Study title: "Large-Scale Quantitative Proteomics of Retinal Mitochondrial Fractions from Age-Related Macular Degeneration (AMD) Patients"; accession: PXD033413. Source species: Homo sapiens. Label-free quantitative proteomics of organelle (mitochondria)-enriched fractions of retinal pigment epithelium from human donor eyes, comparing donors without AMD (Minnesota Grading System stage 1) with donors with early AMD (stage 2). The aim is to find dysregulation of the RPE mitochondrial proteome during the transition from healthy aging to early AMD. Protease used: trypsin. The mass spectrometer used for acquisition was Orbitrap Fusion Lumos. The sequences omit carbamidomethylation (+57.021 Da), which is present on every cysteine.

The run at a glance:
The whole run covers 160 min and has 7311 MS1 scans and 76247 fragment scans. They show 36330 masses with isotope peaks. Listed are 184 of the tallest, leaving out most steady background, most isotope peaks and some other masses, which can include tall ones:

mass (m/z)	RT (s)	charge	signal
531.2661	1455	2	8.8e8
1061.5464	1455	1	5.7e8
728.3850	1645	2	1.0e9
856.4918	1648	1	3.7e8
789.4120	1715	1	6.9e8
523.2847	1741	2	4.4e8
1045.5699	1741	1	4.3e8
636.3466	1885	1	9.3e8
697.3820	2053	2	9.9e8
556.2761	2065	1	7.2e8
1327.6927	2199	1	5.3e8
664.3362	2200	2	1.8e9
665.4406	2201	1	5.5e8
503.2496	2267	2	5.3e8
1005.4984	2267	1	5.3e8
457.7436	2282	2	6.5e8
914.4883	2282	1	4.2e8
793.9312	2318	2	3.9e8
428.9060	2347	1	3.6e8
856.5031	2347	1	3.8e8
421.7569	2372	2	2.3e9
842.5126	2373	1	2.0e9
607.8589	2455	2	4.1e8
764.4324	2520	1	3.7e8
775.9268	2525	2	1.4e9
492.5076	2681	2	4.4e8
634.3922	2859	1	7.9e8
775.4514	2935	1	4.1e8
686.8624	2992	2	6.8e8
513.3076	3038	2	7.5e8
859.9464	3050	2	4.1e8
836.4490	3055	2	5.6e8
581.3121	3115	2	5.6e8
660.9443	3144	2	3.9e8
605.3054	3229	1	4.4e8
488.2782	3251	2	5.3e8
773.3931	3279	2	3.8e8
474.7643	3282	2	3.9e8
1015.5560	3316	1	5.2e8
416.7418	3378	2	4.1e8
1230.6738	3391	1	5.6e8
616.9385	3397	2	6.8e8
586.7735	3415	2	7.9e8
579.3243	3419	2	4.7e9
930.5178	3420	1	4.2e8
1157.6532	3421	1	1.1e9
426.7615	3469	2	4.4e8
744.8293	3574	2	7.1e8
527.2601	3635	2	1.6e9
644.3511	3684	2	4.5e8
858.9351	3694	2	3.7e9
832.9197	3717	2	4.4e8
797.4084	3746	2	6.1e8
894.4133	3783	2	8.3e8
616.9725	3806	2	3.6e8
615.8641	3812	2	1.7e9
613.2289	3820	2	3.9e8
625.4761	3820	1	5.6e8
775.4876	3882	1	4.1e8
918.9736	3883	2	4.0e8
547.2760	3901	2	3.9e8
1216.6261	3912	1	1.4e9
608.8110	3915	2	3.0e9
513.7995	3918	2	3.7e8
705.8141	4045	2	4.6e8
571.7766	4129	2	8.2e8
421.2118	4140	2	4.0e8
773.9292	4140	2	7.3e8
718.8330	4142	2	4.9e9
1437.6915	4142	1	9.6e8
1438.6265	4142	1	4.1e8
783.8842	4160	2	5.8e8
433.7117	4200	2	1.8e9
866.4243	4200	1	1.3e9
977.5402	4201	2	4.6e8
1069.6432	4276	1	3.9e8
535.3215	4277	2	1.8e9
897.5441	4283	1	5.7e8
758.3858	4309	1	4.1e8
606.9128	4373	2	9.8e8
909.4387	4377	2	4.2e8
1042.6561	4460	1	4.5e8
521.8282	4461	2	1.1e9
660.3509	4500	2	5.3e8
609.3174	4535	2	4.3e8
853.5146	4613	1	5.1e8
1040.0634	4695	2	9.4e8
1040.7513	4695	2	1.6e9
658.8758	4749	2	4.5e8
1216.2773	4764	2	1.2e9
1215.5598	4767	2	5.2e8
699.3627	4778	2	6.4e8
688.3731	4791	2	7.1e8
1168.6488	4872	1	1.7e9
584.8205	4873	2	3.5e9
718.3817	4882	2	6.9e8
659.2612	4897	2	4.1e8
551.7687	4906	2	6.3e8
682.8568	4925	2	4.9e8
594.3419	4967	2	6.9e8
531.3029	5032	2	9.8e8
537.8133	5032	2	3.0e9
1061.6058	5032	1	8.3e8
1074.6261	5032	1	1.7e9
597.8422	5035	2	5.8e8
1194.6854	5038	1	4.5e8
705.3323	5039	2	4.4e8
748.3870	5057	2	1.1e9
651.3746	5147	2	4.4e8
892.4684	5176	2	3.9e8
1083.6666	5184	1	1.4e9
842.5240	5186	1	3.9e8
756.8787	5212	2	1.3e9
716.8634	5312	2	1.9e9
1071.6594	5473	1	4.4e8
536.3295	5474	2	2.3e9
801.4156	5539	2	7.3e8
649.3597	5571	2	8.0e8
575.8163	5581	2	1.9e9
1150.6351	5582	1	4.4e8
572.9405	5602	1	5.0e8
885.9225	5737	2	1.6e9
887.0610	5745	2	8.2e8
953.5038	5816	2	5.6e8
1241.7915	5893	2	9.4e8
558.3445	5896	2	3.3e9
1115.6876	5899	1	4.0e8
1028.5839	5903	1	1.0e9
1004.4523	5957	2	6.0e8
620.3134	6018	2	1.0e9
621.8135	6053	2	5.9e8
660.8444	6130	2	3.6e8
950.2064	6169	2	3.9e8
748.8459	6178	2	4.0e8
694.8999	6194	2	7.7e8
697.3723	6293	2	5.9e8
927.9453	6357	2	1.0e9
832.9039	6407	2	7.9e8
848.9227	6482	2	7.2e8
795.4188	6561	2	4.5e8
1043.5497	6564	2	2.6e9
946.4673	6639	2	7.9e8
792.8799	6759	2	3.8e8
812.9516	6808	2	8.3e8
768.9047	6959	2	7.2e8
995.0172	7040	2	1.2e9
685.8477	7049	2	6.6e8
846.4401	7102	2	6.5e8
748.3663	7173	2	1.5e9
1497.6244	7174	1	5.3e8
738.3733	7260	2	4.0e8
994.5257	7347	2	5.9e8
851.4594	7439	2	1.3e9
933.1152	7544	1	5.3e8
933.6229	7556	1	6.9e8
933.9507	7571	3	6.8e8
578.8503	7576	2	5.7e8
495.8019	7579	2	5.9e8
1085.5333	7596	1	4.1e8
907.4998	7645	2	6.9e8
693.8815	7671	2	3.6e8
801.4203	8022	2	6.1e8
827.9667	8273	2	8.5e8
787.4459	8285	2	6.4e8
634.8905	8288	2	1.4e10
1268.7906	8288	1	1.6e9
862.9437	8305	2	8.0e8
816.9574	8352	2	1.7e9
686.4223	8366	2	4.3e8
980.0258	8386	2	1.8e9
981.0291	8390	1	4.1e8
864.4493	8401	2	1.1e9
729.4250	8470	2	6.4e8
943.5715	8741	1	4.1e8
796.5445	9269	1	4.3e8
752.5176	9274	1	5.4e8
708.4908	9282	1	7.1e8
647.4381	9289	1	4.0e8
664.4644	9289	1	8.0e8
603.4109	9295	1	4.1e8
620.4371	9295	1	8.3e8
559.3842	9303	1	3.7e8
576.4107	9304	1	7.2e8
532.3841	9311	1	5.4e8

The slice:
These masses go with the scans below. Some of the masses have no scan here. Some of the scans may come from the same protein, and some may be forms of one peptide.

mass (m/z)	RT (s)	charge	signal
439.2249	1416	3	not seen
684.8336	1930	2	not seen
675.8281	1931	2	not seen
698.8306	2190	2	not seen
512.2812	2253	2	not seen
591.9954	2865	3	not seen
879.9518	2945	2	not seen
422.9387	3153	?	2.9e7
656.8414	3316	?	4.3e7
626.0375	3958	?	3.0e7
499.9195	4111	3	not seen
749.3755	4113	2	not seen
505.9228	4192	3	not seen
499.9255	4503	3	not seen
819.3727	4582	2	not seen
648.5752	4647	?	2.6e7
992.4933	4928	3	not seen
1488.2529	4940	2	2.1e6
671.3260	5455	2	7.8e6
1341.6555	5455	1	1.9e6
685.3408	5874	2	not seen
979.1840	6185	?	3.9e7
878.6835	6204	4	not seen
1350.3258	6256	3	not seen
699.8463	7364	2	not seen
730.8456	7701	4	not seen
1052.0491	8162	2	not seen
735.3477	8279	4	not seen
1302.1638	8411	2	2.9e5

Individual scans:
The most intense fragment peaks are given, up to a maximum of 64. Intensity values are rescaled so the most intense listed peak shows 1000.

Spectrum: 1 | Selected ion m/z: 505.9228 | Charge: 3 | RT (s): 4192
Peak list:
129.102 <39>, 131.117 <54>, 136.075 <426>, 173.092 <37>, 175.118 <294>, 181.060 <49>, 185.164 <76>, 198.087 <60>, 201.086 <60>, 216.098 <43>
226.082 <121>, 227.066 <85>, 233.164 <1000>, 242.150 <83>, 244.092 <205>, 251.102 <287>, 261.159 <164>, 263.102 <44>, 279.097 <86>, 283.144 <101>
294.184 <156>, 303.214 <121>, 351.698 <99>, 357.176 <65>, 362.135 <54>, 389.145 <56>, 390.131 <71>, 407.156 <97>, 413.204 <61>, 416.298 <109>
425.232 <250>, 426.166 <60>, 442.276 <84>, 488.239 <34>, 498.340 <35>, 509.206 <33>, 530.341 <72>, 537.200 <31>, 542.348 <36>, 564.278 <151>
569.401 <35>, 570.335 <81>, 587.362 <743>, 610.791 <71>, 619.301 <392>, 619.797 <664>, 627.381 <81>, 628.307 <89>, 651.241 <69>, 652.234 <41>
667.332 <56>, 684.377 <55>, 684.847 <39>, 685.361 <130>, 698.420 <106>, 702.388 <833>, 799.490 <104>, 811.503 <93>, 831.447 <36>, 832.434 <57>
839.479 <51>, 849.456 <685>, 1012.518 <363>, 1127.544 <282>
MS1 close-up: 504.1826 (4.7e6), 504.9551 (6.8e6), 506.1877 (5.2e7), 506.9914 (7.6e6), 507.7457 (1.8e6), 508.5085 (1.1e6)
First choice: FLQDYFDGNLKR
Confidence: very strong
Protein: Protein disulfide-isomerase A3 (PDIA3, P30101)
Peak annotations:
* 136.075 = immonium Y
* 175.118 = y1+
* 216.098 = int QD-CO
* 233.164 = a2+
* 242.150 = int LQ
* 244.092 = int QD
* 251.102 = int DY-CO
* 261.159 = b2+
* 263.102 = int FD
* 279.097 = int DY
* 294.184 = y5++
* 303.214 = y2+
* 351.698 = y6++
* 357.176 = int LQD
* 407.156 = int QDY
* 416.298 = y3+
* 425.232 = y7++
* 426.166 = int DYF
* 530.341 = y4+
* 564.278 = y9++
* 570.335 = y5-NH3+
* 587.362 = y5+
* 619.301 = y10-H2O++
* 619.797 = y10-NH3++
* 628.307 = y10++
* 684.377 = y6-H2O+
* 684.847 = y11++
* 685.361 = y6-NH3+
* 702.388 = y6+
* 831.447 = y7-H2O+
* 832.434 = y7-NH3+
* 849.456 = y7+
* 1012.518 = y8+
* 1127.544 = y9+
Probably mixed in: AELAELPLR (2+, m/z 506.29): b2+ 201.086, y4+ 498.340, y5+ 627.381, y6+ 698.420, y7+ 811.503

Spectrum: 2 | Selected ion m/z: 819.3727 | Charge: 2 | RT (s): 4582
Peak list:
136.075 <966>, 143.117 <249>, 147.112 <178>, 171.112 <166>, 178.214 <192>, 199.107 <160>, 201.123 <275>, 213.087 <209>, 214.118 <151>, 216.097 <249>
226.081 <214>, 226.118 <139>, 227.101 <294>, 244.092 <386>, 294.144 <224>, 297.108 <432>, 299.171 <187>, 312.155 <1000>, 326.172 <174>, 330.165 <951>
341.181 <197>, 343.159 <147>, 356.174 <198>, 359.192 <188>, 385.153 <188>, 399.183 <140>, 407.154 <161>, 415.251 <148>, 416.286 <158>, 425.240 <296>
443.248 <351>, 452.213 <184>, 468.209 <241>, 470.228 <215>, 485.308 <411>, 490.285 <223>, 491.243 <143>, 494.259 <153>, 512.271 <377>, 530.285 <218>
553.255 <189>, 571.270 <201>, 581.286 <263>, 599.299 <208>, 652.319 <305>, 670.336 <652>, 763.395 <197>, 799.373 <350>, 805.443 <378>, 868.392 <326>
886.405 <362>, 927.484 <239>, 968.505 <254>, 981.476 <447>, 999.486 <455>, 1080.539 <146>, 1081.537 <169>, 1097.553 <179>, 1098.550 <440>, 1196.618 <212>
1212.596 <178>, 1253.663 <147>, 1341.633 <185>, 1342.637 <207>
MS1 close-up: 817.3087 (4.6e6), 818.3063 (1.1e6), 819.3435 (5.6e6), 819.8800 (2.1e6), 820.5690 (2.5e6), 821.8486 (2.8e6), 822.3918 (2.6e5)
First choice: FAHTNVESLVNEYD
Confidence: very strong
Protein: Protein disulfide-isomerase A3 (PDIA3, P30101)
Peak annotations:
* 136.075 = immonium Y
* 297.108 = y2+
* 312.155 = int ESL-H2O
* 330.165 = int ESL
* 343.159 = int NVE
* 356.174 = b3+
* 407.154 = int NEY
* 491.243 = b9-H2O++
* 553.255 = b5-H2O+
* 571.270 = b5+
* 652.319 = b6-H2O+
* 670.336 = b6+
* 799.373 = b7+
* 868.392 = b8-H2O+
* 886.405 = b8+
* 981.476 = b9-H2O+
* 999.486 = b9+
* 1080.539 = b10-H2O+
* 1081.537 = b10-NH3+
* 1098.550 = b10+
* 1212.596 = b11+
* 1341.633 = b12+
* 1342.637 = b12+ 13C

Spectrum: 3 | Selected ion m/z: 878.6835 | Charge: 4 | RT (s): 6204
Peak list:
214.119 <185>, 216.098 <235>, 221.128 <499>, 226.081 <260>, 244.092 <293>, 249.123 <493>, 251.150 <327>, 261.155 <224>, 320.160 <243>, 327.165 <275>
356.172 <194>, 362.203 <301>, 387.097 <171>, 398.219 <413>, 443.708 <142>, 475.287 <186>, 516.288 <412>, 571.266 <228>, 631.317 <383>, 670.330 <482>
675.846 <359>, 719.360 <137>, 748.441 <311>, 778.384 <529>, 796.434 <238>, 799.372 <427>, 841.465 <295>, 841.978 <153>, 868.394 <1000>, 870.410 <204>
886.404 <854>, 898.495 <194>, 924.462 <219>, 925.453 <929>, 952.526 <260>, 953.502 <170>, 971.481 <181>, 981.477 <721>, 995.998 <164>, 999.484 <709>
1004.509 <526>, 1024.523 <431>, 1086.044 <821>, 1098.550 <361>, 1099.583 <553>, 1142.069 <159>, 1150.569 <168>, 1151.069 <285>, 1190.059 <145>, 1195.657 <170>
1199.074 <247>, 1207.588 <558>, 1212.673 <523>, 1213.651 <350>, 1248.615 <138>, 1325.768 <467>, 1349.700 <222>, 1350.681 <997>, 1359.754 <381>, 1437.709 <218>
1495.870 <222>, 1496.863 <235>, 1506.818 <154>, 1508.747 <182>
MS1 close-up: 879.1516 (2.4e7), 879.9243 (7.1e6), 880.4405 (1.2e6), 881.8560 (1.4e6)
First choice: FAHTNVESLVNEYD(-18.01)DNGEGIILFRPSHLTNK
Confidence: weak
Other contenders: FAHTNVESLVNEYDD(-18.01)NGEGIILFRPSHLTNK (weak)
Protein: Protein disulfide-isomerase A3 (PDIA3, P30101)
Peak annotations, taking the likeliest candidate:
* 214.119 = int NV
* 216.098 = int TN
* 226.081 = int NE-H2O
* 244.092 = int NE
* 251.150 = int HL
* 261.155 = y2+
* 356.172 = b3+
* 362.203 = y3+
* 443.708 = b8++
* 475.287 = y4+
* 571.266 = b5+
* 670.330 = b6+
* 748.441 = y13++
* 796.434 = y7+
* 799.372 = b7+
* 841.465 = y15++
* 868.394 = b8-H2O+
* 886.404 = b8+
* 898.495 = y16++
* 952.526 = y8+
* 981.477 = b9-H2O+
* 995.998 = y18-NH3++
* 999.484 = b9+
* 1004.509 = y18++
* 1086.044 = y19++
* 1098.550 = b10+
* 1099.583 = y9+
* 1142.069 = y20-NH3++
* 1150.569 = y20++
* 1151.069 = y20++ 13C
* 1195.657 = y10-NH3+
* 1199.074 = y21-NH3++
* 1207.588 = y21++
* 1212.673 = y10+
* 1248.615 = y22-NH3++
* 1325.768 = y11+
* 1495.870 = y13+
* 1496.863 = y13+ 13C

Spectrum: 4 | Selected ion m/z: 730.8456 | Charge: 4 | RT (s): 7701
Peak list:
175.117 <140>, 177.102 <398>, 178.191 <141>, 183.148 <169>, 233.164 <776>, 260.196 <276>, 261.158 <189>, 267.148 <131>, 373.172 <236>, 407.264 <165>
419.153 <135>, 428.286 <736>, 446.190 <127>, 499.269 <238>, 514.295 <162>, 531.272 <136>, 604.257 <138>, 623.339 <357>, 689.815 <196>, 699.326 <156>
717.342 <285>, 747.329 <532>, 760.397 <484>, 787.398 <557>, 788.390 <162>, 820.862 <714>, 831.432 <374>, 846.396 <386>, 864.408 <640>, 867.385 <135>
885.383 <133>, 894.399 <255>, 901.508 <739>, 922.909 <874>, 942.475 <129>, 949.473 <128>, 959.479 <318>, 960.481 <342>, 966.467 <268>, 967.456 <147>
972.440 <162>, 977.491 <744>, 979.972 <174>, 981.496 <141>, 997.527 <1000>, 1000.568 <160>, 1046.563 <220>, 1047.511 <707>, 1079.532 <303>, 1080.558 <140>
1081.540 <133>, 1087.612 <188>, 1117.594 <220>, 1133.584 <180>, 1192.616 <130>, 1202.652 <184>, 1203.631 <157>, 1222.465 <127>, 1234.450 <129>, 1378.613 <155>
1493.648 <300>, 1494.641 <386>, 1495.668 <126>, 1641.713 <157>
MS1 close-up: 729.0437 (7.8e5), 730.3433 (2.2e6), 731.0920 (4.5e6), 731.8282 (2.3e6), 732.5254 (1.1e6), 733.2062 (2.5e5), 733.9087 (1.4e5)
First choice: FISDKDASIVGFFDD(-18.01)SFSEAHSEFLK
Confidence: moderate
Other contenders: FISDKDASIVGFFDDS(-18.01)FSEAHSEFLK (very weak)
Protein: Protein disulfide-isomerase A3 (PDIA3, P30101)
Peak annotations, taking the likeliest candidate:
* 233.164 = a2+
* 260.196 = y2+
* 261.158 = b2+
* 407.264 = y3+
* 419.153 = int D(-18.01)SFS
* 446.190 = int SDKD
* 623.339 = y5+
* 689.815 = y12++
* 747.329 = y13++
* 760.397 = y6+
* 820.862 = y14++
* 831.432 = y7+
* 846.396 = b8-H2O+
* 864.408 = b8+
* 885.383 = y15-H2O++
* 894.399 = y15++
* 922.909 = y16++
* 942.475 = y8-H2O+
* 959.479 = b9-H2O+
* 960.481 = y8+
* 972.440 = y17++
* 977.491 = b9+
* 1047.511 = y9+
* 1133.584 = b11+
* 1378.613 = y12+
* 1493.648 = y13+
* 1494.641 = y13+ 13C

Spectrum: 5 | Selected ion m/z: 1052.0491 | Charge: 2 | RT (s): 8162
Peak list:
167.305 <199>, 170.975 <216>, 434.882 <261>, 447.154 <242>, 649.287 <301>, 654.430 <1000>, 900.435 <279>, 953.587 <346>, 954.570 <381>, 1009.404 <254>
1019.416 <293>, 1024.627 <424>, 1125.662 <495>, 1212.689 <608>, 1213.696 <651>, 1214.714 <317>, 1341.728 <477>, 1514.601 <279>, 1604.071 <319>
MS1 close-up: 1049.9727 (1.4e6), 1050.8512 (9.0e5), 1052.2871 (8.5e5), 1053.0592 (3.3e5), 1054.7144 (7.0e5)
First choice: ELSDFGLESTAGEIPVVAIR
Confidence: strong
Protein: Protein disulfide-isomerase A3 (PDIA3, P30101)
Peak annotations:
* 649.287 = b6+
* 654.430 = y6+
* 953.587 = y9+
* 1024.627 = y10+
* 1125.662 = y11+
* 1212.689 = y12+
* 1213.696 = y12+ 13C
* 1341.728 = y13+

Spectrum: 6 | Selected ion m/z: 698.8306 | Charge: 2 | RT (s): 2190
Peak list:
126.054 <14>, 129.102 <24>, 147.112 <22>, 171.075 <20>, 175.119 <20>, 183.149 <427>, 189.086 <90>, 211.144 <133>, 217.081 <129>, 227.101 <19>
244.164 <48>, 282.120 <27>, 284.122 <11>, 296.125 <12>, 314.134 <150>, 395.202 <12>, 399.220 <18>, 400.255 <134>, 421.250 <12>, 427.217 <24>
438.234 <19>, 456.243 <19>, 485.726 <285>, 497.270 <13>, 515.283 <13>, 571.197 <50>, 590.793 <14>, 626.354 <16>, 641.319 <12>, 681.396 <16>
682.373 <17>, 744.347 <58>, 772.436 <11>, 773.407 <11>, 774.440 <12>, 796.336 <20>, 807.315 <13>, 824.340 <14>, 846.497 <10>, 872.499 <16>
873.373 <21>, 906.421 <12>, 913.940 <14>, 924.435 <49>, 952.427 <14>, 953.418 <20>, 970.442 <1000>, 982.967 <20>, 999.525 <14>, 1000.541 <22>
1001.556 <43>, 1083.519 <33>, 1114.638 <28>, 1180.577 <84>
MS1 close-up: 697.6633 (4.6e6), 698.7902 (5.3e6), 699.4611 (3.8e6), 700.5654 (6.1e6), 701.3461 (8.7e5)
First choice: SEPIPES(+27.99)NDGPVK
Confidence: strong
Protein: Protein disulfide-isomerase A3 (PDIA3, P30101)
Peak annotations:
* 129.102 = y1-H2O+
* 147.112 = y1+
* 183.149 = int PI-CO
* 189.086 = a2+
* 211.144 = int PI
* 217.081 = b2+
* 227.101 = int EP
* 296.125 = b3-H2O+
* 314.134 = b3+
* 399.220 = a4+
* 400.255 = y4+
* 427.217 = b4+
* 485.726 = y9++
* 497.270 = y5-H2O+
* 515.283 = y5+
* 571.197 = int PES(+27.99)ND
* 590.793 = y11++
* 744.347 = y7+
* 952.427 = y9-H2O+
* 953.418 = y9-NH3+
* 970.442 = y9+
* 1083.519 = y10+
* 1180.577 = y11+

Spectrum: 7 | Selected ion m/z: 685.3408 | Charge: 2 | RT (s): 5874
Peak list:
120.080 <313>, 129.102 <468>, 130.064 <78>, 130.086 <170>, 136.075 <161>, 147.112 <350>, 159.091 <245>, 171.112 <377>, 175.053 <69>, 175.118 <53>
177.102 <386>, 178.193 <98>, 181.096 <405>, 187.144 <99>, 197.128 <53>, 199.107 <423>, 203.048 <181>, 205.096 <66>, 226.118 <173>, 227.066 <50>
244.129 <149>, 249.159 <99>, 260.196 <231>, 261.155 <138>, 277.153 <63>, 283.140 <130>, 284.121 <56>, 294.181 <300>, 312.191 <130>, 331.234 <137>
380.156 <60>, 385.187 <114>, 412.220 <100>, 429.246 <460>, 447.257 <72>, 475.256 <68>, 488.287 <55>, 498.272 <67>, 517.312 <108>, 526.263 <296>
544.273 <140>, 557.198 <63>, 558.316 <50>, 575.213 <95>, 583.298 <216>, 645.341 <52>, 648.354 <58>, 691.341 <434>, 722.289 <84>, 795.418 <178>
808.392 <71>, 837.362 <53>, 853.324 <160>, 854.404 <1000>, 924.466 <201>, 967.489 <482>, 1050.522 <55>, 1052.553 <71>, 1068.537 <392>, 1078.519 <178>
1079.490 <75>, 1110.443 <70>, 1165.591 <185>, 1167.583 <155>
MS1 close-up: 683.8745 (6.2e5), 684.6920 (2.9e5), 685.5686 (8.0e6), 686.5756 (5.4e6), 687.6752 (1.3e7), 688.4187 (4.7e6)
First choice: GFPTIYFS(+27.99)PANK
Confidence: strong
Protein: Protein disulfide-isomerase A3 (PDIA3, P30101)
Peak annotations:
* 120.080 = immonium F
* 129.102 = y1-H2O+
* 130.086 = y1-NH3+
* 136.075 = immonium Y
* 147.112 = y1+
* 171.112 = int PT-CO
* 177.102 = a2+
* 181.096 = int PT-H2O
* 199.107 = int PT
* 205.096 = b2+
* 244.129 = y2-NH3+
* 249.159 = int IY-CO
* 261.155 = y2+
* 277.153 = int IY
* 283.140 = int PAN
* 284.121 = int S(+27.99)PA
* 294.181 = int PTI-H2O
* 312.191 = int PTI
* 385.187 = b4-H2O+
* 412.220 = y4-NH3+
* 429.246 = y4+
* 475.256 = int PTIY
* 498.272 = b5-H2O+
* 526.263 = y5-H2O+
* 544.273 = y5+
* 583.298 = y10++
* 691.341 = y6+
* 854.404 = y7+
* 967.489 = y8+
* 1050.522 = y9-H2O+
* 1068.537 = y9+
* 1165.591 = y10+

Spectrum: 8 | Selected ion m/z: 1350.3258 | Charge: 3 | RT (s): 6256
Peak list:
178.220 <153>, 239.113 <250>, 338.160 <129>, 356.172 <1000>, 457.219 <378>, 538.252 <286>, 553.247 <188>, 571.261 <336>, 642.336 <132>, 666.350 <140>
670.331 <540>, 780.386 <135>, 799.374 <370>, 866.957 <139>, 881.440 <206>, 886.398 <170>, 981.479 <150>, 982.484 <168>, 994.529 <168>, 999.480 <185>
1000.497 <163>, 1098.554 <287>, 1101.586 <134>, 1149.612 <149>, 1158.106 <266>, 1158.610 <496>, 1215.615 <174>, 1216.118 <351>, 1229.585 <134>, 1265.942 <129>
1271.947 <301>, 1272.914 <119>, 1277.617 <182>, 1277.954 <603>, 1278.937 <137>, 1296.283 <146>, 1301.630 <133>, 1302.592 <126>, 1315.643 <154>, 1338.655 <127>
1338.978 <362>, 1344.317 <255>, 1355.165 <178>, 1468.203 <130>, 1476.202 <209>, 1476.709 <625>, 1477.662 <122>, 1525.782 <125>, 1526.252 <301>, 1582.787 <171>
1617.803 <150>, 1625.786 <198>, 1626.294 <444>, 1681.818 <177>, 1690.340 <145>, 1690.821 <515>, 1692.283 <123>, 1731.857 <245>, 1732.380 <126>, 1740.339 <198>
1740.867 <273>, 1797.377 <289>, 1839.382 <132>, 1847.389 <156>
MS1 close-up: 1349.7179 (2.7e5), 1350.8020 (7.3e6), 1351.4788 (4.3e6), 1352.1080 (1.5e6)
Relative to scan 2, this peptide measures about 2411.22 Da heavier. Shared peaks include scan 2's b3+, b5+, b6+, b7+, b8+, b9+ and b10+.
First choice: FAHTNVESLVNEYDDNGEGIILFRPSHLTNKFEDK
Confidence: strong
Protein: Protein disulfide-isomerase A3 (PDIA3, P30101)
Peak annotations:
* 239.113 = int HT
* 338.160 = b3-H2O+
* 356.172 = b3+
* 457.219 = b4+
* 538.252 = y4+
* 553.247 = b5-H2O+
* 571.261 = b5+
* 642.336 = a6+
* 666.350 = y5+
* 670.331 = b6+
* 780.386 = y6+
* 799.374 = b7+
* 881.440 = y7+
* 886.398 = b8+
* 981.479 = b9-H2O+
* 982.484 = b9-H2O+ 13C
* 994.529 = y8+
* 999.480 = b9+
* 1098.554 = b10+
* 1149.612 = y20-NH3++
* 1158.106 = y20++
* 1158.610 = y20++ 13C
* 1215.615 = y21++
* 1216.118 = y21++ 13C
* 1277.617 = y33+++
* 1277.954 = y33+++ 13C
* 1315.643 = y11+
* 1344.317 = prec-H2O+++
* 1476.202 = y25++
* 1476.709 = y25++ 13C
* 1625.786 = y28++
* 1626.294 = b29-H2O++
* 1681.818 = y29-NH3++
* 1690.340 = y29++
* 1847.389 = y32++

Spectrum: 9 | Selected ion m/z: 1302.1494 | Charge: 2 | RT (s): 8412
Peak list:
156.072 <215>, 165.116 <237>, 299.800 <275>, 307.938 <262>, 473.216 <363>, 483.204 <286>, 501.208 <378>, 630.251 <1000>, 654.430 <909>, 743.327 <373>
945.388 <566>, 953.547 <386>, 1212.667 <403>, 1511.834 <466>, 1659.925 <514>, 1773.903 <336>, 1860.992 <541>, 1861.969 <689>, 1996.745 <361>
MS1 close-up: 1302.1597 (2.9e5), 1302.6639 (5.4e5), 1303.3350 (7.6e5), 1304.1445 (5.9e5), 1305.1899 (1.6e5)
First choice: (+27.99)-TFSHELSDFGLESTAGEIPVVAIR
Confidence: very weak
Other contenders: TFS(+27.99)HELSDFGLESTAGEIPVVAIR (very weak); T(+27.99)FSHELSDFGLESTAGEIPVVAIR (very weak)
Protein: Protein disulfide-isomerase A3 (PDIA3, P30101), if the peptide is right
Peak annotations, taking the likeliest candidate:
* 473.216 = a4+
* 483.204 = b4-H2O+
* 501.208 = b4+
* 630.251 = b5+
* 654.430 = y6+
* 743.327 = b6+
* 945.388 = b8+
* 1511.834 = y15+
* 1773.903 = y17+
* 1860.992 = y18+

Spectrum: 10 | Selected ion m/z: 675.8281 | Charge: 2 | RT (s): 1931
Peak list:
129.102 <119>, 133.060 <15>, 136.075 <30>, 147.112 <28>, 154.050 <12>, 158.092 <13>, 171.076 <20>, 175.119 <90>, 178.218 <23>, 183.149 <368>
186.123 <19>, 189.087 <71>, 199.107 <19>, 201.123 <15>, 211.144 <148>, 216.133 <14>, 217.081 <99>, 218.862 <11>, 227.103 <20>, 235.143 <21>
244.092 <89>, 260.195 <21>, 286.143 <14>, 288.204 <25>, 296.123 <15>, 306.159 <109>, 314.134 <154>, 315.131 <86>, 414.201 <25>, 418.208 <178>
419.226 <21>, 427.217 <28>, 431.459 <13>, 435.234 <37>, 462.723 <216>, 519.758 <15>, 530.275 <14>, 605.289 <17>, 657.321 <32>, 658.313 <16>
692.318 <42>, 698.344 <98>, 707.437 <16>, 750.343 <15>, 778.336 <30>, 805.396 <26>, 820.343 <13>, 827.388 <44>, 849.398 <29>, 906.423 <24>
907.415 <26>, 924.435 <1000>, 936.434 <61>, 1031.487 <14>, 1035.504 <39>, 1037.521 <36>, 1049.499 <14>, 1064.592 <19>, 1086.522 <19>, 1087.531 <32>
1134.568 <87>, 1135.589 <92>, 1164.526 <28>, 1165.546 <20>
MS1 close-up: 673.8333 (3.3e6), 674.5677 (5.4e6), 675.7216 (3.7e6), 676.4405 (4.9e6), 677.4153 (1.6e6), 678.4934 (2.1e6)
Against scan 6, the neutral mass is about 46.01 Da lighter. Shared peaks include scan 6's b2+, b3+, b4+ and y1+. Shifted by that mass, divided by the ion's charge: that scan's y7+ to 698.344, y9+ to 924.435, y9++ to 462.723, y10+ to 1037.521, y11+ to 1134.568.
First choice: SEPIPESND(-18.01)GPVK
Confidence: moderate
Other contenders: SEPIPES(-18.01)NDGPVK (very weak)
Protein: Protein disulfide-isomerase A3 (PDIA3, P30101)
Peak annotations, taking the likeliest candidate:
* 129.102 = y1-H2O+
* 147.112 = y1+
* 183.149 = int PI-CO
* 189.087 = a2+
* 199.107 = int EP-CO
* 211.144 = int PI
* 217.081 = b2+
* 227.103 = int EP
* 286.143 = a3+
* 296.123 = b3-H2O+
* 306.159 = y6++
* 314.134 = b3+
* 414.201 = y8++
* 427.217 = b4+
* 462.723 = y9++
* 698.344 = y7+
* 827.388 = y8+
* 906.423 = y9-H2O+
* 907.415 = y9-NH3+
* 924.435 = y9+
* 1037.521 = y10+
* 1134.568 = y11+

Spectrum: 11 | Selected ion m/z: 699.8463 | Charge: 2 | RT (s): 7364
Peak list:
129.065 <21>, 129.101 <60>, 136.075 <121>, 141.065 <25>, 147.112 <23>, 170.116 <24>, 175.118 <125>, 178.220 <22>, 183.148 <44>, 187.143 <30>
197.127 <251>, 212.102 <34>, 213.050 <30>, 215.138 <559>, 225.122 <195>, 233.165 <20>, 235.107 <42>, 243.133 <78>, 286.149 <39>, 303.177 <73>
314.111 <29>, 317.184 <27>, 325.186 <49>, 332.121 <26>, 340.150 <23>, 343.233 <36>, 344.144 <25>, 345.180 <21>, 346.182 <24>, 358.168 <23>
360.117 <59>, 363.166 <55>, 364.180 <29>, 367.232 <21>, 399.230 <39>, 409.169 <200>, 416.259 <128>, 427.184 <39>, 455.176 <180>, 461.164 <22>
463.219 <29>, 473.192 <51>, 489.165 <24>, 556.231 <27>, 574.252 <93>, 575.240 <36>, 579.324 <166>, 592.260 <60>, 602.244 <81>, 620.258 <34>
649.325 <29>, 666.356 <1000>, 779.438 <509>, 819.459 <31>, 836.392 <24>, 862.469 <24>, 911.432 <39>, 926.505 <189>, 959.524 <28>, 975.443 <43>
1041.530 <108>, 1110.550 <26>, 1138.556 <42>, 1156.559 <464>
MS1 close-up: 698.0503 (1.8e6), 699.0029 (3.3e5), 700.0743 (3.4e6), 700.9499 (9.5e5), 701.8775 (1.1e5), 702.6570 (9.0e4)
First choice: ELS(+27.99)DFISYLQR
Confidence: strong
Protein: Protein disulfide-isomerase A3 (PDIA3, P30101)
Peak annotations:
* 136.075 = immonium Y
* 175.118 = y1+
* 215.138 = a2+
* 225.122 = b2-H2O+
* 243.133 = b2+
* 286.149 = y2-NH3+
* 303.177 = y2+
* 340.150 = b3-H2O+
* 344.144 = int LS(+27.99)D
* 399.230 = y3-NH3+
* 416.259 = y3+
* 455.176 = b4-H2O+
* 463.219 = int DFIS
* 473.192 = b4+
* 579.324 = y4+
* 592.260 = a5+
* 602.244 = b5-H2O+
* 620.258 = b5+
* 649.325 = y5-NH3+
* 666.356 = y5+
* 779.438 = y6+
* 926.505 = y7+
* 1041.530 = y8+
* 1138.556 = y9-H2O+
* 1156.559 = y9+

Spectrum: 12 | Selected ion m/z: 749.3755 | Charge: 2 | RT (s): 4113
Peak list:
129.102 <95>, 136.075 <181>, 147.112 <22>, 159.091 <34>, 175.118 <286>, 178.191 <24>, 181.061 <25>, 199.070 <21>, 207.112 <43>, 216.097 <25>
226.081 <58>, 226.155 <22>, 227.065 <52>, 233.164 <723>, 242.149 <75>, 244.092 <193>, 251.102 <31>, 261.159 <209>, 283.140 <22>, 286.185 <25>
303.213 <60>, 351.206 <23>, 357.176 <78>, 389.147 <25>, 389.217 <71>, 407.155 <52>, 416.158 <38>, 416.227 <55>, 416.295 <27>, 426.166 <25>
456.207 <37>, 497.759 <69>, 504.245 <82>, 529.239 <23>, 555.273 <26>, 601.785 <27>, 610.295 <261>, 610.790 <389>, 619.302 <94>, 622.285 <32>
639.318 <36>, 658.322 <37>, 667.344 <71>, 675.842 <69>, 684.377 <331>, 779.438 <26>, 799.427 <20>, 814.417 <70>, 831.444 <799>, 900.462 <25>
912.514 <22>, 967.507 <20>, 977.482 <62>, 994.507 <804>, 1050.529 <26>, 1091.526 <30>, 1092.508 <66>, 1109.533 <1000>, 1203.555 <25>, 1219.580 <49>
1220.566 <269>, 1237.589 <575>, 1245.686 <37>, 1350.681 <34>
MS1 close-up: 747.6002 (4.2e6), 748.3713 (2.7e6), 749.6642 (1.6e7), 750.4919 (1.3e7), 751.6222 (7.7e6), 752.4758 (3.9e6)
Against scan 1, this peptide measures about 18.01 Da lighter. Recurring here: scan 1's b2+, y1+, y2+ and y3+. Shifted by that mass, divided by the ion's charge: that scan's y6+ to 684.377, y7+ to 831.444, y7++ to 416.227, y8+ to 994.507, y9+ to 1109.533.
First choice: FLQDYFD(-18.01)GNLKR
Confidence: strong
Protein: Protein disulfide-isomerase A3 (PDIA3, P30101)
Peak annotations:
* 136.075 = immonium Y
* 175.118 = y1+
* 216.097 = int QD-CO
* 233.164 = a2+
* 242.149 = int LQ
* 244.092 = int QD
* 261.159 = b2+
* 286.185 = y2-NH3+
* 303.213 = y2+
* 357.176 = int LQD
* 389.217 = b3+
* 407.155 = int QDY
* 416.158 = int FD(-18.01)GN
* 416.227 = y7++
* 416.295 = y3+
* 426.166 = int DYF
* 497.759 = y8++
* 504.245 = b4+
* 555.273 = y9++
* 610.295 = y10-H2O++
* 610.790 = y10-NH3++
* 619.302 = y10++
* 667.344 = y6-NH3+
* 675.842 = y11++
* 684.377 = y6+
* 814.417 = y7-NH3+
* 831.444 = y7+
* 977.482 = y8-NH3+
* 994.507 = y8+
* 1091.526 = y9-H2O+
* 1092.508 = y9-NH3+
* 1109.533 = y9+
* 1219.580 = y10-H2O+
* 1220.566 = y10-NH3+
* 1237.589 = y10+
* 1350.681 = y11+

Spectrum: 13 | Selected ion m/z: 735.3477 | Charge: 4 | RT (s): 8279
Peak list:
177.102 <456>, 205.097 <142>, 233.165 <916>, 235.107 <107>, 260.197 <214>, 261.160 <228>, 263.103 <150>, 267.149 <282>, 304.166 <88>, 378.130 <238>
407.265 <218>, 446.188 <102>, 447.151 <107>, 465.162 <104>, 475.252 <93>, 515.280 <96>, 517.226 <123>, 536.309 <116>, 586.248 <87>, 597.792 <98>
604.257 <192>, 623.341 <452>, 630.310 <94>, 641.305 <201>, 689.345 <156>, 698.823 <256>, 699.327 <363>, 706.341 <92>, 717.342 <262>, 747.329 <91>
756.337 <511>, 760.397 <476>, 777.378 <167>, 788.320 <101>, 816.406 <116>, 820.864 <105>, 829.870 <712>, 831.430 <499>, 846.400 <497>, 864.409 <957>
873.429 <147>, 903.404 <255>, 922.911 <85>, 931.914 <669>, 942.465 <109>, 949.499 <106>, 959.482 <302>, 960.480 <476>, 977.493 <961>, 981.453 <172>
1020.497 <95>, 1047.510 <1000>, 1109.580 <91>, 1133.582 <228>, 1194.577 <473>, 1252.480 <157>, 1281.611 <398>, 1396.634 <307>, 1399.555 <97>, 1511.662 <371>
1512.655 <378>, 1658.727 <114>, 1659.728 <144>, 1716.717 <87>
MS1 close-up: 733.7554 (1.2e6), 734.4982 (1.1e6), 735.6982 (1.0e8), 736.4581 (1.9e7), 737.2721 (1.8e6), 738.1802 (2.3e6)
First choice: FISDKDASIVGFFDDSFSEAHSEFLK
Confidence: very strong
Protein: Protein disulfide-isomerase A3 (PDIA3, P30101)
Peak annotations:
* 177.102 = int GF-CO
* 205.097 = int GF
* 233.165 = a2+
* 235.107 = int SF
* 260.197 = y2+
* 261.160 = b2+
* 263.103 = int FD
* 304.166 = int VGF
* 378.130 = int FDD
* 407.265 = y3+
* 446.188 = int SDKD
* 465.162 = int FDDS
* 536.309 = y4+
* 597.792 = y10++
* 623.341 = y5+
* 641.305 = y11++
* 698.823 = y12++
* 699.327 = y12++ 13C
* 706.341 = b6+
* 747.329 = y13-H2O++
* 756.337 = y13++
* 760.397 = y6+
* 777.378 = b7+
* 829.870 = y14++
* 831.430 = y7+
* 846.400 = b8-H2O+
* 864.409 = b8+
* 903.404 = y15++
* 922.911 = y16-H2O++
* 931.914 = y16++
* 942.465 = y8-H2O+
* 949.499 = a9+
* 959.482 = b9-H2O+
* 960.480 = y8+
* 977.493 = b9+
* 981.453 = y17++
* 1047.510 = y9+
* 1133.582 = b11+
* 1194.577 = y10+
* 1281.611 = y11+
* 1396.634 = y12+
* 1511.662 = y13+
* 1512.655 = y13+ 13C
* 1658.727 = y14+
* 1659.728 = y14+ 13C

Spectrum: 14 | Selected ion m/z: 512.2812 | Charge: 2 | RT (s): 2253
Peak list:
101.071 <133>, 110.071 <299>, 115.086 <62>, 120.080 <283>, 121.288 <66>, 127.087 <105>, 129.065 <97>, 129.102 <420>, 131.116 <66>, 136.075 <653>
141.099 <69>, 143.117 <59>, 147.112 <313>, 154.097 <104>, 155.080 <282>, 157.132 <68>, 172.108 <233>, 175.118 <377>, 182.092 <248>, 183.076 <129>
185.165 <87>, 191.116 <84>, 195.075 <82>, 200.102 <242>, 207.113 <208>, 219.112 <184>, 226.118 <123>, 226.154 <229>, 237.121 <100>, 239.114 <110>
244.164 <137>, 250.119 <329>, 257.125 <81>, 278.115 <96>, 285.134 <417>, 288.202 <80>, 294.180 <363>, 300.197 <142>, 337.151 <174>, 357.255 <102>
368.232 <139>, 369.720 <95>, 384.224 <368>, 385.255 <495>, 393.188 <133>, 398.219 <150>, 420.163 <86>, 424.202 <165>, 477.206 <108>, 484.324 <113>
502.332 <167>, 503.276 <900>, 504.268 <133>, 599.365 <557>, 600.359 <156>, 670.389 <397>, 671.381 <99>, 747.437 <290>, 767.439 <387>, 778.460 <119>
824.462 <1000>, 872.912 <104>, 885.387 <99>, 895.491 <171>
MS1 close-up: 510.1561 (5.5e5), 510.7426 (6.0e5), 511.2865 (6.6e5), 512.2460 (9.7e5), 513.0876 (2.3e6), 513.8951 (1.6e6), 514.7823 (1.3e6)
First choice: QAGPAS(+27.99)VPLR
Confidence: strong
Protein: Protein disulfide-isomerase A3 (PDIA3, P30101)
Peak annotations:
* 101.071 = a1+
* 127.087 = int GP-CO
* 129.065 = int AG
* 155.080 = int GP
* 172.108 = a2+
* 175.118 = y1+
* 182.092 = b2-H2O+
* 183.076 = b2-NH3+
* 200.102 = b2+
* 226.118 = int AGP
* 239.114 = b3-H2O+
* 257.125 = b3+
* 288.202 = y2+
* 337.151 = b4-NH3+
* 368.232 = y3-NH3+
* 384.224 = y7++
* 385.255 = y3+
* 484.324 = y4+
* 503.276 = prec-H2O++
* 670.389 = y6+
* 767.439 = y7+
* 824.462 = y8+
* 895.491 = y9+

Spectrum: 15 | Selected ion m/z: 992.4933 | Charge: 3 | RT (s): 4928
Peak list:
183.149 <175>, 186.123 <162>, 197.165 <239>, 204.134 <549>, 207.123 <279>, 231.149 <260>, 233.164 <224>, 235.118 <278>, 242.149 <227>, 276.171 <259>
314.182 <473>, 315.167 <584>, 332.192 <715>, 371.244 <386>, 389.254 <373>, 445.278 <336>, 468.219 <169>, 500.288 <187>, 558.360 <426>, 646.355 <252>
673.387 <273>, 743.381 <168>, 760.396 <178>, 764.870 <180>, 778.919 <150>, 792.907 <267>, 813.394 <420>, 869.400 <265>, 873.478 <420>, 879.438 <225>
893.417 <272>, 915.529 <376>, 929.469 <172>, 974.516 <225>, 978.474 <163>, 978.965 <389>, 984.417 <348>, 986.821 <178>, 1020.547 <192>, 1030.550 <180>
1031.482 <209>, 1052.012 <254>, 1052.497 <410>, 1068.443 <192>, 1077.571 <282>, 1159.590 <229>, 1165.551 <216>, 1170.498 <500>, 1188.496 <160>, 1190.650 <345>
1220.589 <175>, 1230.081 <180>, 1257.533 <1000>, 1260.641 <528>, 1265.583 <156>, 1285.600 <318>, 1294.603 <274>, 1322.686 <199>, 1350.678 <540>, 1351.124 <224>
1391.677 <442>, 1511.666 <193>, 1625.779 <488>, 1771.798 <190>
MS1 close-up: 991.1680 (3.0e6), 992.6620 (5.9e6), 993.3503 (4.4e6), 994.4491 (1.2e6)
First choice: KFIQENIFGICPHMTEDNKDLIQGK
Confidence: very strong
Protein: Protein disulfide-isomerase A3 (PDIA3, P30101)
Peak annotations:
* 186.123 = b3-H2O++
* 204.134 = y2+
* 207.123 = int PH-CO
* 235.118 = int PH
* 242.149 = int IQ
* 276.171 = b2+
* 314.182 = y3-H2O+
* 315.167 = y3-NH3+
* 332.192 = y3+
* 371.244 = b3-H2O+
* 389.254 = b3+
* 445.278 = y4+
* 500.288 = b4-NH3+
* 558.360 = y5+
* 646.355 = b5+
* 673.387 = y6+
* 743.381 = b6-NH3+
* 760.396 = b6+
* 764.870 = y13++
* 792.907 = b13++
* 813.394 = y14++
* 873.478 = b7+
* 893.417 = y15++
* 915.529 = y8+
* 978.474 = y17++
* 986.821 = prec-NH3+++
* 1020.547 = b8+
* 1030.550 = y9+
* 1052.012 = y18++
* 1077.571 = b9+
* 1159.590 = y10+
* 1165.551 = y20++
* 1190.650 = b10+
* 1230.081 = y21++
* 1260.641 = y11+
* 1285.600 = y22-NH3++
* 1322.686 = a11+
* 1350.678 = b11+
* 1391.677 = y12+
* 1625.779 = y14+

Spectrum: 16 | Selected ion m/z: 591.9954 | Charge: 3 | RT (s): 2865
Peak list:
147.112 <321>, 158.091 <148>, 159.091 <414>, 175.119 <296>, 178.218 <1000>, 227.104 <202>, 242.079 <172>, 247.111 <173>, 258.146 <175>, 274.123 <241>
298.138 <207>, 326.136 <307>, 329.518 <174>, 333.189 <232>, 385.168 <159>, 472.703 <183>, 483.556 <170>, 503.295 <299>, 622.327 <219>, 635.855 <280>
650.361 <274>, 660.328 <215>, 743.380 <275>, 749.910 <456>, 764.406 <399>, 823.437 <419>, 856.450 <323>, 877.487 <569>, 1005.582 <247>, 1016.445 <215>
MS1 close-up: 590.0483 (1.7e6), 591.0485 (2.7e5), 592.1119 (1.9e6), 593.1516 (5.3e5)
First choice: KFLDAGHKLNFAVASR
Confidence: very strong
Protein: Protein disulfide-isomerase A3 (PDIA3, P30101)
Peak annotations:
* 158.091 = y1-NH3+
* 175.119 = y1+
* 258.146 = int VAS
* 333.189 = y3+
* 503.295 = y5+
* 635.855 = y12++
* 650.361 = y6+
* 749.910 = y14++
* 764.406 = y7+
* 823.437 = y15++
* 877.487 = y8+
* 1005.582 = y9+

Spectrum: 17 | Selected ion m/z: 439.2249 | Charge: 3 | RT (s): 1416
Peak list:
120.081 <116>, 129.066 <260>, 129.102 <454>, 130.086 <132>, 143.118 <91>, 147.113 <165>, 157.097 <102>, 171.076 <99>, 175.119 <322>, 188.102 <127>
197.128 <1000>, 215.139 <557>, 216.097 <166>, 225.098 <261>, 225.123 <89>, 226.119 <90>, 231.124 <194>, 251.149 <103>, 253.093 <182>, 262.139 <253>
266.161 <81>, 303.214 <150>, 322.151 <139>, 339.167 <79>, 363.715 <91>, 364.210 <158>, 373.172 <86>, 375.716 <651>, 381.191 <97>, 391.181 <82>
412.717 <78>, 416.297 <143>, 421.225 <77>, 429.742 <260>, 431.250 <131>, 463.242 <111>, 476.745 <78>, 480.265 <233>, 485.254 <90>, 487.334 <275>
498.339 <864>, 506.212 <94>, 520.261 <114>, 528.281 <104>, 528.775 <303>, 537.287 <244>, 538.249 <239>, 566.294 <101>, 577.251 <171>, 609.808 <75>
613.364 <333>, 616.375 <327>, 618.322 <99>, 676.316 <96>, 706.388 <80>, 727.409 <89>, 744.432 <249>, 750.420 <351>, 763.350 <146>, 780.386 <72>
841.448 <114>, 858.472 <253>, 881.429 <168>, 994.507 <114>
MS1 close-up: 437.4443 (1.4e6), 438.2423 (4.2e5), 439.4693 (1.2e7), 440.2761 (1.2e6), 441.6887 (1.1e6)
Compared with scan 8, the neutral mass is about 2733.30 Da lighter. Recurring here: scan 8's y4+, y6+ and y7+.
First choice: PSHLTNKFEDK
Confidence: very strong
Protein: Protein disulfide-isomerase A3 (PDIA3, P30101)
Peak annotations:
* 120.081 = immonium F
* 129.102 = y1-H2O+
* 130.086 = y1-NH3+
* 147.113 = y1+
* 157.097 = a2+
* 262.139 = y2+
* 322.151 = b3+
* 373.172 = y3-H2O+
* 391.181 = y3+
* 463.242 = b8++
* 538.249 = y4+
* 566.294 = y9++
* 609.808 = y10++
* 780.386 = y6+
* 881.429 = y7+

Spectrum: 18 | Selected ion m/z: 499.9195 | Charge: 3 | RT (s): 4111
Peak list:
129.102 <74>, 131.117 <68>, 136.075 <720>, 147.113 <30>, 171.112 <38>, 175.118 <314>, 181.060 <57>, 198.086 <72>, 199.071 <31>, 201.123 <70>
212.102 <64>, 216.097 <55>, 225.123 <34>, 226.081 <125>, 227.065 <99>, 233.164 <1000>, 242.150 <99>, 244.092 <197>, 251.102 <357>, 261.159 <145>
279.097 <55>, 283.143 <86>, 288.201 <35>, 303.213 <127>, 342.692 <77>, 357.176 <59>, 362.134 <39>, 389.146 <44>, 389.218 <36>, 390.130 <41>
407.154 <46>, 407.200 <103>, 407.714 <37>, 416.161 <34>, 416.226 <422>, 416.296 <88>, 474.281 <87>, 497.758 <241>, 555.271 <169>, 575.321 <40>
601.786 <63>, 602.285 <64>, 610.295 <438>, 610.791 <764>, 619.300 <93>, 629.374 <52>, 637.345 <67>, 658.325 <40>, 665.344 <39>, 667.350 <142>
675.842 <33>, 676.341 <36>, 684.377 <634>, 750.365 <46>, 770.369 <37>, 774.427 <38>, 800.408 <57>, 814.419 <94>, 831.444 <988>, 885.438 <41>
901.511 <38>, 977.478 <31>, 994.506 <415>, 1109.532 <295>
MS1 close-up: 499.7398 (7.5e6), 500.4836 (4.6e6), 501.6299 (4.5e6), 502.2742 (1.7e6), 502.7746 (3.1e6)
The same neutral mass as scan 12, in a different charge state and at about the same time. Recurring here: that scan's y7+, y7++, y8+, y8++, y9+, y9++, y10++ and y11++.
First choice: FLQDYFD(-18.01)GNLKR
Confidence: strong
Protein: Protein disulfide-isomerase A3 (PDIA3, P30101)
Peak annotations:
* 136.075 = immonium Y
* 175.118 = y1+
* 216.097 = int QD-CO
* 233.164 = a2+
* 242.150 = int LQ
* 244.092 = int QD
* 251.102 = int DY-CO
* 261.159 = b2+
* 279.097 = int DY
* 303.213 = y2+
* 342.692 = y6++
* 357.176 = int LQD
* 389.218 = b3+
* 407.154 = int QDY
* 407.714 = y7-NH3++
* 416.226 = y7++
* 416.296 = y3+
* 497.758 = y8++
* 555.271 = y9++
* 610.295 = y10-H2O++
* 610.791 = y10-NH3++
* 619.300 = y10++
* 667.350 = y6-NH3+
* 675.842 = y11++
* 676.341 = y11++ 13C
* 684.377 = y6+
* 814.419 = y7-NH3+
* 831.444 = y7+
* 977.478 = y8-NH3+
* 994.506 = y8+
* 1109.532 = y9+

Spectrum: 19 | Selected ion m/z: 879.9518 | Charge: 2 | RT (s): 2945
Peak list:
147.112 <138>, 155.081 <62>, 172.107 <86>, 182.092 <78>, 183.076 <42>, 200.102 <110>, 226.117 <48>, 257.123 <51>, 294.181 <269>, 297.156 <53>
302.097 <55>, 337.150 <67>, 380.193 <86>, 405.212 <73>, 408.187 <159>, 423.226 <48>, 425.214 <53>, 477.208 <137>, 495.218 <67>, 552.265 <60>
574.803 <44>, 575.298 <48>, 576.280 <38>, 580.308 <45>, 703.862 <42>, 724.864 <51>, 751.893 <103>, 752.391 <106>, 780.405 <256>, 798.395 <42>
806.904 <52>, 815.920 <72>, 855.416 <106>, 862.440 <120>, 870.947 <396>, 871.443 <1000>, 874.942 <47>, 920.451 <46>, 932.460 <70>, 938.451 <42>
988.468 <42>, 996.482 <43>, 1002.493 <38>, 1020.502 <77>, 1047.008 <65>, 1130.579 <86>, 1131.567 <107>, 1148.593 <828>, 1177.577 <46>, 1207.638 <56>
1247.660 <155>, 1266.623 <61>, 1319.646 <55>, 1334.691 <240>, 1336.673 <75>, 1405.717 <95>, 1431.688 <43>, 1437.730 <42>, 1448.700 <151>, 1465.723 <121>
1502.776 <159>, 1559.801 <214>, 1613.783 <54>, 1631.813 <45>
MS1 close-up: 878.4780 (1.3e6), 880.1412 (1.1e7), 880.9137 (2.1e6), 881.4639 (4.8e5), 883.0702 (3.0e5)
Compared with scan 14, the neutral mass is about 735.34 Da heavier. Shared peaks include that scan's b2+ and b3+. Moved by the same mass, divided by the ion's charge: scan 14's y6+ to 1405.717 (y12+ here), y7+ to 1502.776 (y13+ here), y7++ to 751.893 (y13++ here), y8+ to 1559.801 (y14+ here).
First choice: QAGPASVPLRTEEEFK
Confidence: very strong
Protein: Protein disulfide-isomerase A3 (PDIA3, P30101)
Peak annotations:
* 147.112 = y1+
* 155.081 = int GP
* 172.107 = a2+
* 182.092 = b2-H2O+
* 183.076 = b2-NH3+
* 200.102 = b2+
* 226.117 = int AGP
* 257.123 = b3+
* 294.181 = y2+
* 297.156 = int AGPA
* 337.150 = b4-NH3+
* 405.212 = y3-H2O+
* 408.187 = b5-NH3+
* 423.226 = y3+
* 425.214 = b5+
* 495.218 = b6-NH3+
* 552.265 = y4+
* 574.803 = y9++
* 751.893 = y13++
* 752.391 = y13++ 13C
* 780.405 = y14++
* 798.395 = b15-NH3++
* 806.904 = b15++
* 815.920 = y15++
* 870.947 = prec-H2O++
* 871.443 = prec-NH3++
* 920.451 = y7-H2O+
* 938.451 = y7+
* 1130.579 = y9-H2O+
* 1131.567 = y9-NH3+
* 1148.593 = y9+
* 1207.638 = b12+
* 1247.660 = y10+
* 1319.646 = b13-NH3+
* 1334.691 = y11+
* 1336.673 = b13+
* 1405.717 = y12+
* 1437.730 = a14+
* 1448.700 = b14-NH3+
* 1465.723 = b14+
* 1502.776 = y13+
* 1559.801 = y14+

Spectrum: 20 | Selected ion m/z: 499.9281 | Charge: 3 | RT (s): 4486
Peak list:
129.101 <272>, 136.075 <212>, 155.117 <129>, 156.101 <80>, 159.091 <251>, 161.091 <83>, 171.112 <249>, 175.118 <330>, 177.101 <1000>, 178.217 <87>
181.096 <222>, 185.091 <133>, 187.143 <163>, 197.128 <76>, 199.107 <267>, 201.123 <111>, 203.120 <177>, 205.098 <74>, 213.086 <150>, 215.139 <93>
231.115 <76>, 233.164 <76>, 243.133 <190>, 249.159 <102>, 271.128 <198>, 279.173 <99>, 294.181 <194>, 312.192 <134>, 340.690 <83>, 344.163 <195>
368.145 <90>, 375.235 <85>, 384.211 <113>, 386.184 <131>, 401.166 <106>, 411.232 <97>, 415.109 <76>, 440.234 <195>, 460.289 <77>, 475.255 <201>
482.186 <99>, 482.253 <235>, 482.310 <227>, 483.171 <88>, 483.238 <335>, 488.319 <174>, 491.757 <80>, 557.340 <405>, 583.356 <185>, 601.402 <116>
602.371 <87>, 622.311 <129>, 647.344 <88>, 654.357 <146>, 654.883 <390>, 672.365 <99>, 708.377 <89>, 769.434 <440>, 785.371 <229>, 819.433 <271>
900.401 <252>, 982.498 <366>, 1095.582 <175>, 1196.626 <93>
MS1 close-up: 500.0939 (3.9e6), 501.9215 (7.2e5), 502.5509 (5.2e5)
Against scan 7, this peptide measures about 128.10 Da heavier. The peaks in common include that scan's b2+. Shifted by that mass: scan 7's y4+ to 557.340 (y5+ here), y5+ to 672.365 (y6+ here), y6+ to 819.433 (y7+ here), y7+ to 982.498 (y8+ here), y8+ to 1095.582 (y9+ here).
First choice: GFPTIYFS(+27.99)PANKK
Confidence: strong
Protein: Protein disulfide-isomerase A3 (PDIA3, P30101)
Peak annotations:
* 129.101 = y1-H2O+
* 136.075 = immonium Y
* 177.101 = a2+
* 205.098 = b2+
* 279.173 = y5++
* 294.181 = int PTI-H2O
* 312.192 = int PTI
* 411.232 = int PANK
* 460.289 = y4+
* 475.255 = int PTIY
* 483.238 = y8-NH3++
* 491.757 = y8++
* 557.340 = y5+
* 647.344 = y11++
* 654.357 = y6-H2O+
* 672.365 = y6+
* 819.433 = y7+
* 982.498 = y8+
* 1095.582 = y9+
* 1196.626 = y10+

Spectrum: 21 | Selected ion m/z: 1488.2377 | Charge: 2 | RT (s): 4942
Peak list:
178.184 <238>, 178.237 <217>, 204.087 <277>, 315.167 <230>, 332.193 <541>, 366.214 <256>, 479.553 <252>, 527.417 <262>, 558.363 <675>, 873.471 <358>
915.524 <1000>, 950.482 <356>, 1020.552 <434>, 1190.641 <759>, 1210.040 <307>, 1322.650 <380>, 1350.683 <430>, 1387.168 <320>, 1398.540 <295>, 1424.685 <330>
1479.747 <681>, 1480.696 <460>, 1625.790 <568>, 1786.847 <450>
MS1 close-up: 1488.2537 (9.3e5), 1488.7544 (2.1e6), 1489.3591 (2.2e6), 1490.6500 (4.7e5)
Same neutral mass as scan 15, at another charge and at about the same time. The peaks in common include that scan's b7+, b8+, b10+, b11+, y3+, y5+, y8+ and y14+.
First choice: KFIQENIFGICPHMTEDNKDLIQGK
Confidence: strong
Protein: Protein disulfide-isomerase A3 (PDIA3, P30101)
Peak annotations:
* 315.167 = y3-NH3+
* 332.193 = y3+
* 558.363 = y5+
* 873.471 = b7+
* 915.524 = y8+
* 1020.552 = b8+
* 1190.641 = b10+
* 1322.650 = b22++
* 1350.683 = b11+
* 1479.747 = prec-NH3++
* 1625.790 = y14+

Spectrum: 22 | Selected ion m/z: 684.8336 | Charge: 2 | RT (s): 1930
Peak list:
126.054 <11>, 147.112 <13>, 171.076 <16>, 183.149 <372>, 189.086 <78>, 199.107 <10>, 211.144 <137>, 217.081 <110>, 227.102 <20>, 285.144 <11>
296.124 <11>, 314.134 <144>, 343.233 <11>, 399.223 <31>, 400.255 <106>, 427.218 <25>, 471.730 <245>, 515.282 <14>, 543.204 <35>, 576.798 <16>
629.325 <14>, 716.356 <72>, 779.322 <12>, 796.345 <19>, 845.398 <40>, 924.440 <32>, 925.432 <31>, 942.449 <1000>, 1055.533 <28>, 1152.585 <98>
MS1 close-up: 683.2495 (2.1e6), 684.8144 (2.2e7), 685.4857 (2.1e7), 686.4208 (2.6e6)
Against scan 6, this peptide measures about 27.99 Da lighter. Recurring here: that scan's b2+, b3+, b4+, y1+, y4+ and y5+. Shifted by that mass, divided by the ion's charge: scan 6's y7+ to 716.356, y9+ to 942.449, y9++ to 471.730, y10+ to 1055.533, y11+ to 1152.585.
First choice: SEPIPESNDGPVK
Confidence: very strong
Protein: Protein disulfide-isomerase A3 (PDIA3, P30101)
Peak annotations:
* 147.112 = y1+
* 183.149 = int PI-CO
* 189.086 = a2+
* 199.107 = int EP-CO
* 211.144 = int PI
* 217.081 = b2+
* 227.102 = int EP
* 296.124 = b3-H2O+
* 314.134 = b3+
* 343.233 = y3+
* 399.223 = a4+
* 400.255 = y4+
* 427.218 = b4+
* 471.730 = y9++
* 515.282 = y5+
* 543.204 = int PESND
* 576.798 = y11++
* 629.325 = y6+
* 716.356 = y7+
* 845.398 = y8+
* 924.440 = y9-H2O+
* 925.432 = y9-NH3+
* 942.449 = y9+
* 1055.533 = y10+
* 1152.585 = y11+

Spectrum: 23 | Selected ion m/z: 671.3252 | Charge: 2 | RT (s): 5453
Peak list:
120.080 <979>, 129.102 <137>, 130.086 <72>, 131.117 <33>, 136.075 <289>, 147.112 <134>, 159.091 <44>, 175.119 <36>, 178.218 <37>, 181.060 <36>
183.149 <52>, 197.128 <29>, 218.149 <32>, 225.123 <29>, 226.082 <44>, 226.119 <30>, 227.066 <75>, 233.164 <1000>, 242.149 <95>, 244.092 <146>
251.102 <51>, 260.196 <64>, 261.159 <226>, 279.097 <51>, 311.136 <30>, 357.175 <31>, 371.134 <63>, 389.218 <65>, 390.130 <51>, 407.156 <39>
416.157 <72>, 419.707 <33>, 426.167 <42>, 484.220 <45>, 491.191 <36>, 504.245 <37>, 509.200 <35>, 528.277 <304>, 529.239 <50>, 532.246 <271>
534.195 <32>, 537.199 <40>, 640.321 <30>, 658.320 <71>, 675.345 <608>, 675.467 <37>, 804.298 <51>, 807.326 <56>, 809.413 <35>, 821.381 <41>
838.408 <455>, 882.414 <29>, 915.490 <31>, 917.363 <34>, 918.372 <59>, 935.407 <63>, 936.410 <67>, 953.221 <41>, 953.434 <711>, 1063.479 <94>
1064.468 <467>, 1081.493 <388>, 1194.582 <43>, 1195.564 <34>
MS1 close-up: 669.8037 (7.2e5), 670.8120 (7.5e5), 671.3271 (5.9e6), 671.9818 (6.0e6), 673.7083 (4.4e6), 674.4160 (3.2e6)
Relative to scan 12, this peptide measures about 156.10 Da lighter. Shared peaks include that scan's b2+, b3+ and b4+. Shifted by that mass: that scan's y2+ to 147.112 (y1+ here), y3+ to 260.196 (y2+ here), y6+ to 528.277 (y5+ here), y7+ to 675.345 (y6+ here), y8+ to 838.408 (y7+ here).
First choice: FLQDYFD(-18.01)GNLK
Confidence: strong
Protein: Protein disulfide-isomerase A3 (PDIA3, P30101)
Peak annotations:
* 120.080 = immonium F
* 129.102 = y1-H2O+
* 130.086 = y1-NH3+
* 136.075 = immonium Y
* 147.112 = y1+
* 233.164 = a2+
* 242.149 = int LQ
* 244.092 = int QD
* 251.102 = int DY-CO
* 260.196 = y2+
* 261.159 = b2+
* 279.097 = int DY
* 311.136 = int YF
* 357.175 = int LQD
* 389.218 = b3+
* 407.156 = int QDY
* 416.157 = int FD(-18.01)GN
* 419.707 = y7++
* 426.167 = int DYF
* 504.245 = b4+
* 528.277 = y5+
* 532.246 = y9-H2O++
* 658.320 = y6-NH3+
* 675.345 = y6+
* 821.381 = y7-NH3+
* 838.408 = y7+
* 936.410 = y8-NH3+
* 953.434 = y8+
* 1063.479 = y9-H2O+
* 1081.493 = y9+
* 1194.582 = y10+

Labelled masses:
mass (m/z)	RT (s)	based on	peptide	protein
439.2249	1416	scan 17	PSHLTNKFEDK	PDIA3
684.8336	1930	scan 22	SEPIPESNDGPVK	PDIA3
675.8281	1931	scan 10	SEPIPESND(-18.01)GPVK (site uncertain)	PDIA3
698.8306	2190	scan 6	SEPIPES(+27.99)NDGPVK	PDIA3
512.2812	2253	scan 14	QAGPAS(+27.99)VPLR	PDIA3
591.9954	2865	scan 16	KFLDAGHKLNFAVASR	PDIA3
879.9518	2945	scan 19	QAGPASVPLRTEEEFK	PDIA3
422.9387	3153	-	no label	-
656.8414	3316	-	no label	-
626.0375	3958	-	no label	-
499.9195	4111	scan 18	FLQDYFD(-18.01)GNLKR	PDIA3
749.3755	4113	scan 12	FLQDYFD(-18.01)GNLKR	PDIA3
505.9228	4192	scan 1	FLQDYFDGNLKR	PDIA3
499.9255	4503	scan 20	GFPTIYFS(+27.99)PANKK	PDIA3
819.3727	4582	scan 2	FAHTNVESLVNEYD	PDIA3
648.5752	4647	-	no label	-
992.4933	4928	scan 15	KFIQENIFGICPHMTEDNKDLIQGK	PDIA3
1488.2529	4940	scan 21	KFIQENIFGICPHMTEDNKDLIQGK	PDIA3
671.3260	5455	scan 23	FLQDYFD(-18.01)GNLK	PDIA3
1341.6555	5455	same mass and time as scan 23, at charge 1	FLQDYFD(-18.01)GNLK	PDIA3
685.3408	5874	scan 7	GFPTIYFS(+27.99)PANK	PDIA3
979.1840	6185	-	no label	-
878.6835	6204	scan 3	FAHTNVESLVNEYD(-18.01)DNGEGIILFRPSHLTNK (site uncertain)	PDIA3
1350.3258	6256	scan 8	FAHTNVESLVNEYDDNGEGIILFRPSHLTNKFEDK	PDIA3
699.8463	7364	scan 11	ELS(+27.99)DFISYLQR	PDIA3
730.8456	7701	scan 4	FISDKDASIVGFFDD(-18.01)SFSEAHSEFLK (site uncertain)	PDIA3
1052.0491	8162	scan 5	ELSDFGLESTAGEIPVVAIR	PDIA3
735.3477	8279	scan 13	FISDKDASIVGFFDDSFSEAHSEFLK	PDIA3
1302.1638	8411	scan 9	(+27.99)-TFSHELSDFGLESTAGEIPVVAIR (only a guess)	PDIA3, if the peptide is right

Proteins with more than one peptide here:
- Scans 1, 2, 3, 4, 5, 6, 7, 8, 10, 11, 12, 13, 14, 15, 16, 17, 18, 19, 20, 21, 22 and 23: 16 peptides of Protein disulfide-isomerase A3 (PDIA3, P30101). These scans cover residues 131-146, 148-173, 184-218, 234-258, 289-304, 310-329, 352-363, 367-379, 449-461 and 472-482 of its 505 residues. Scan 9 may belong here too.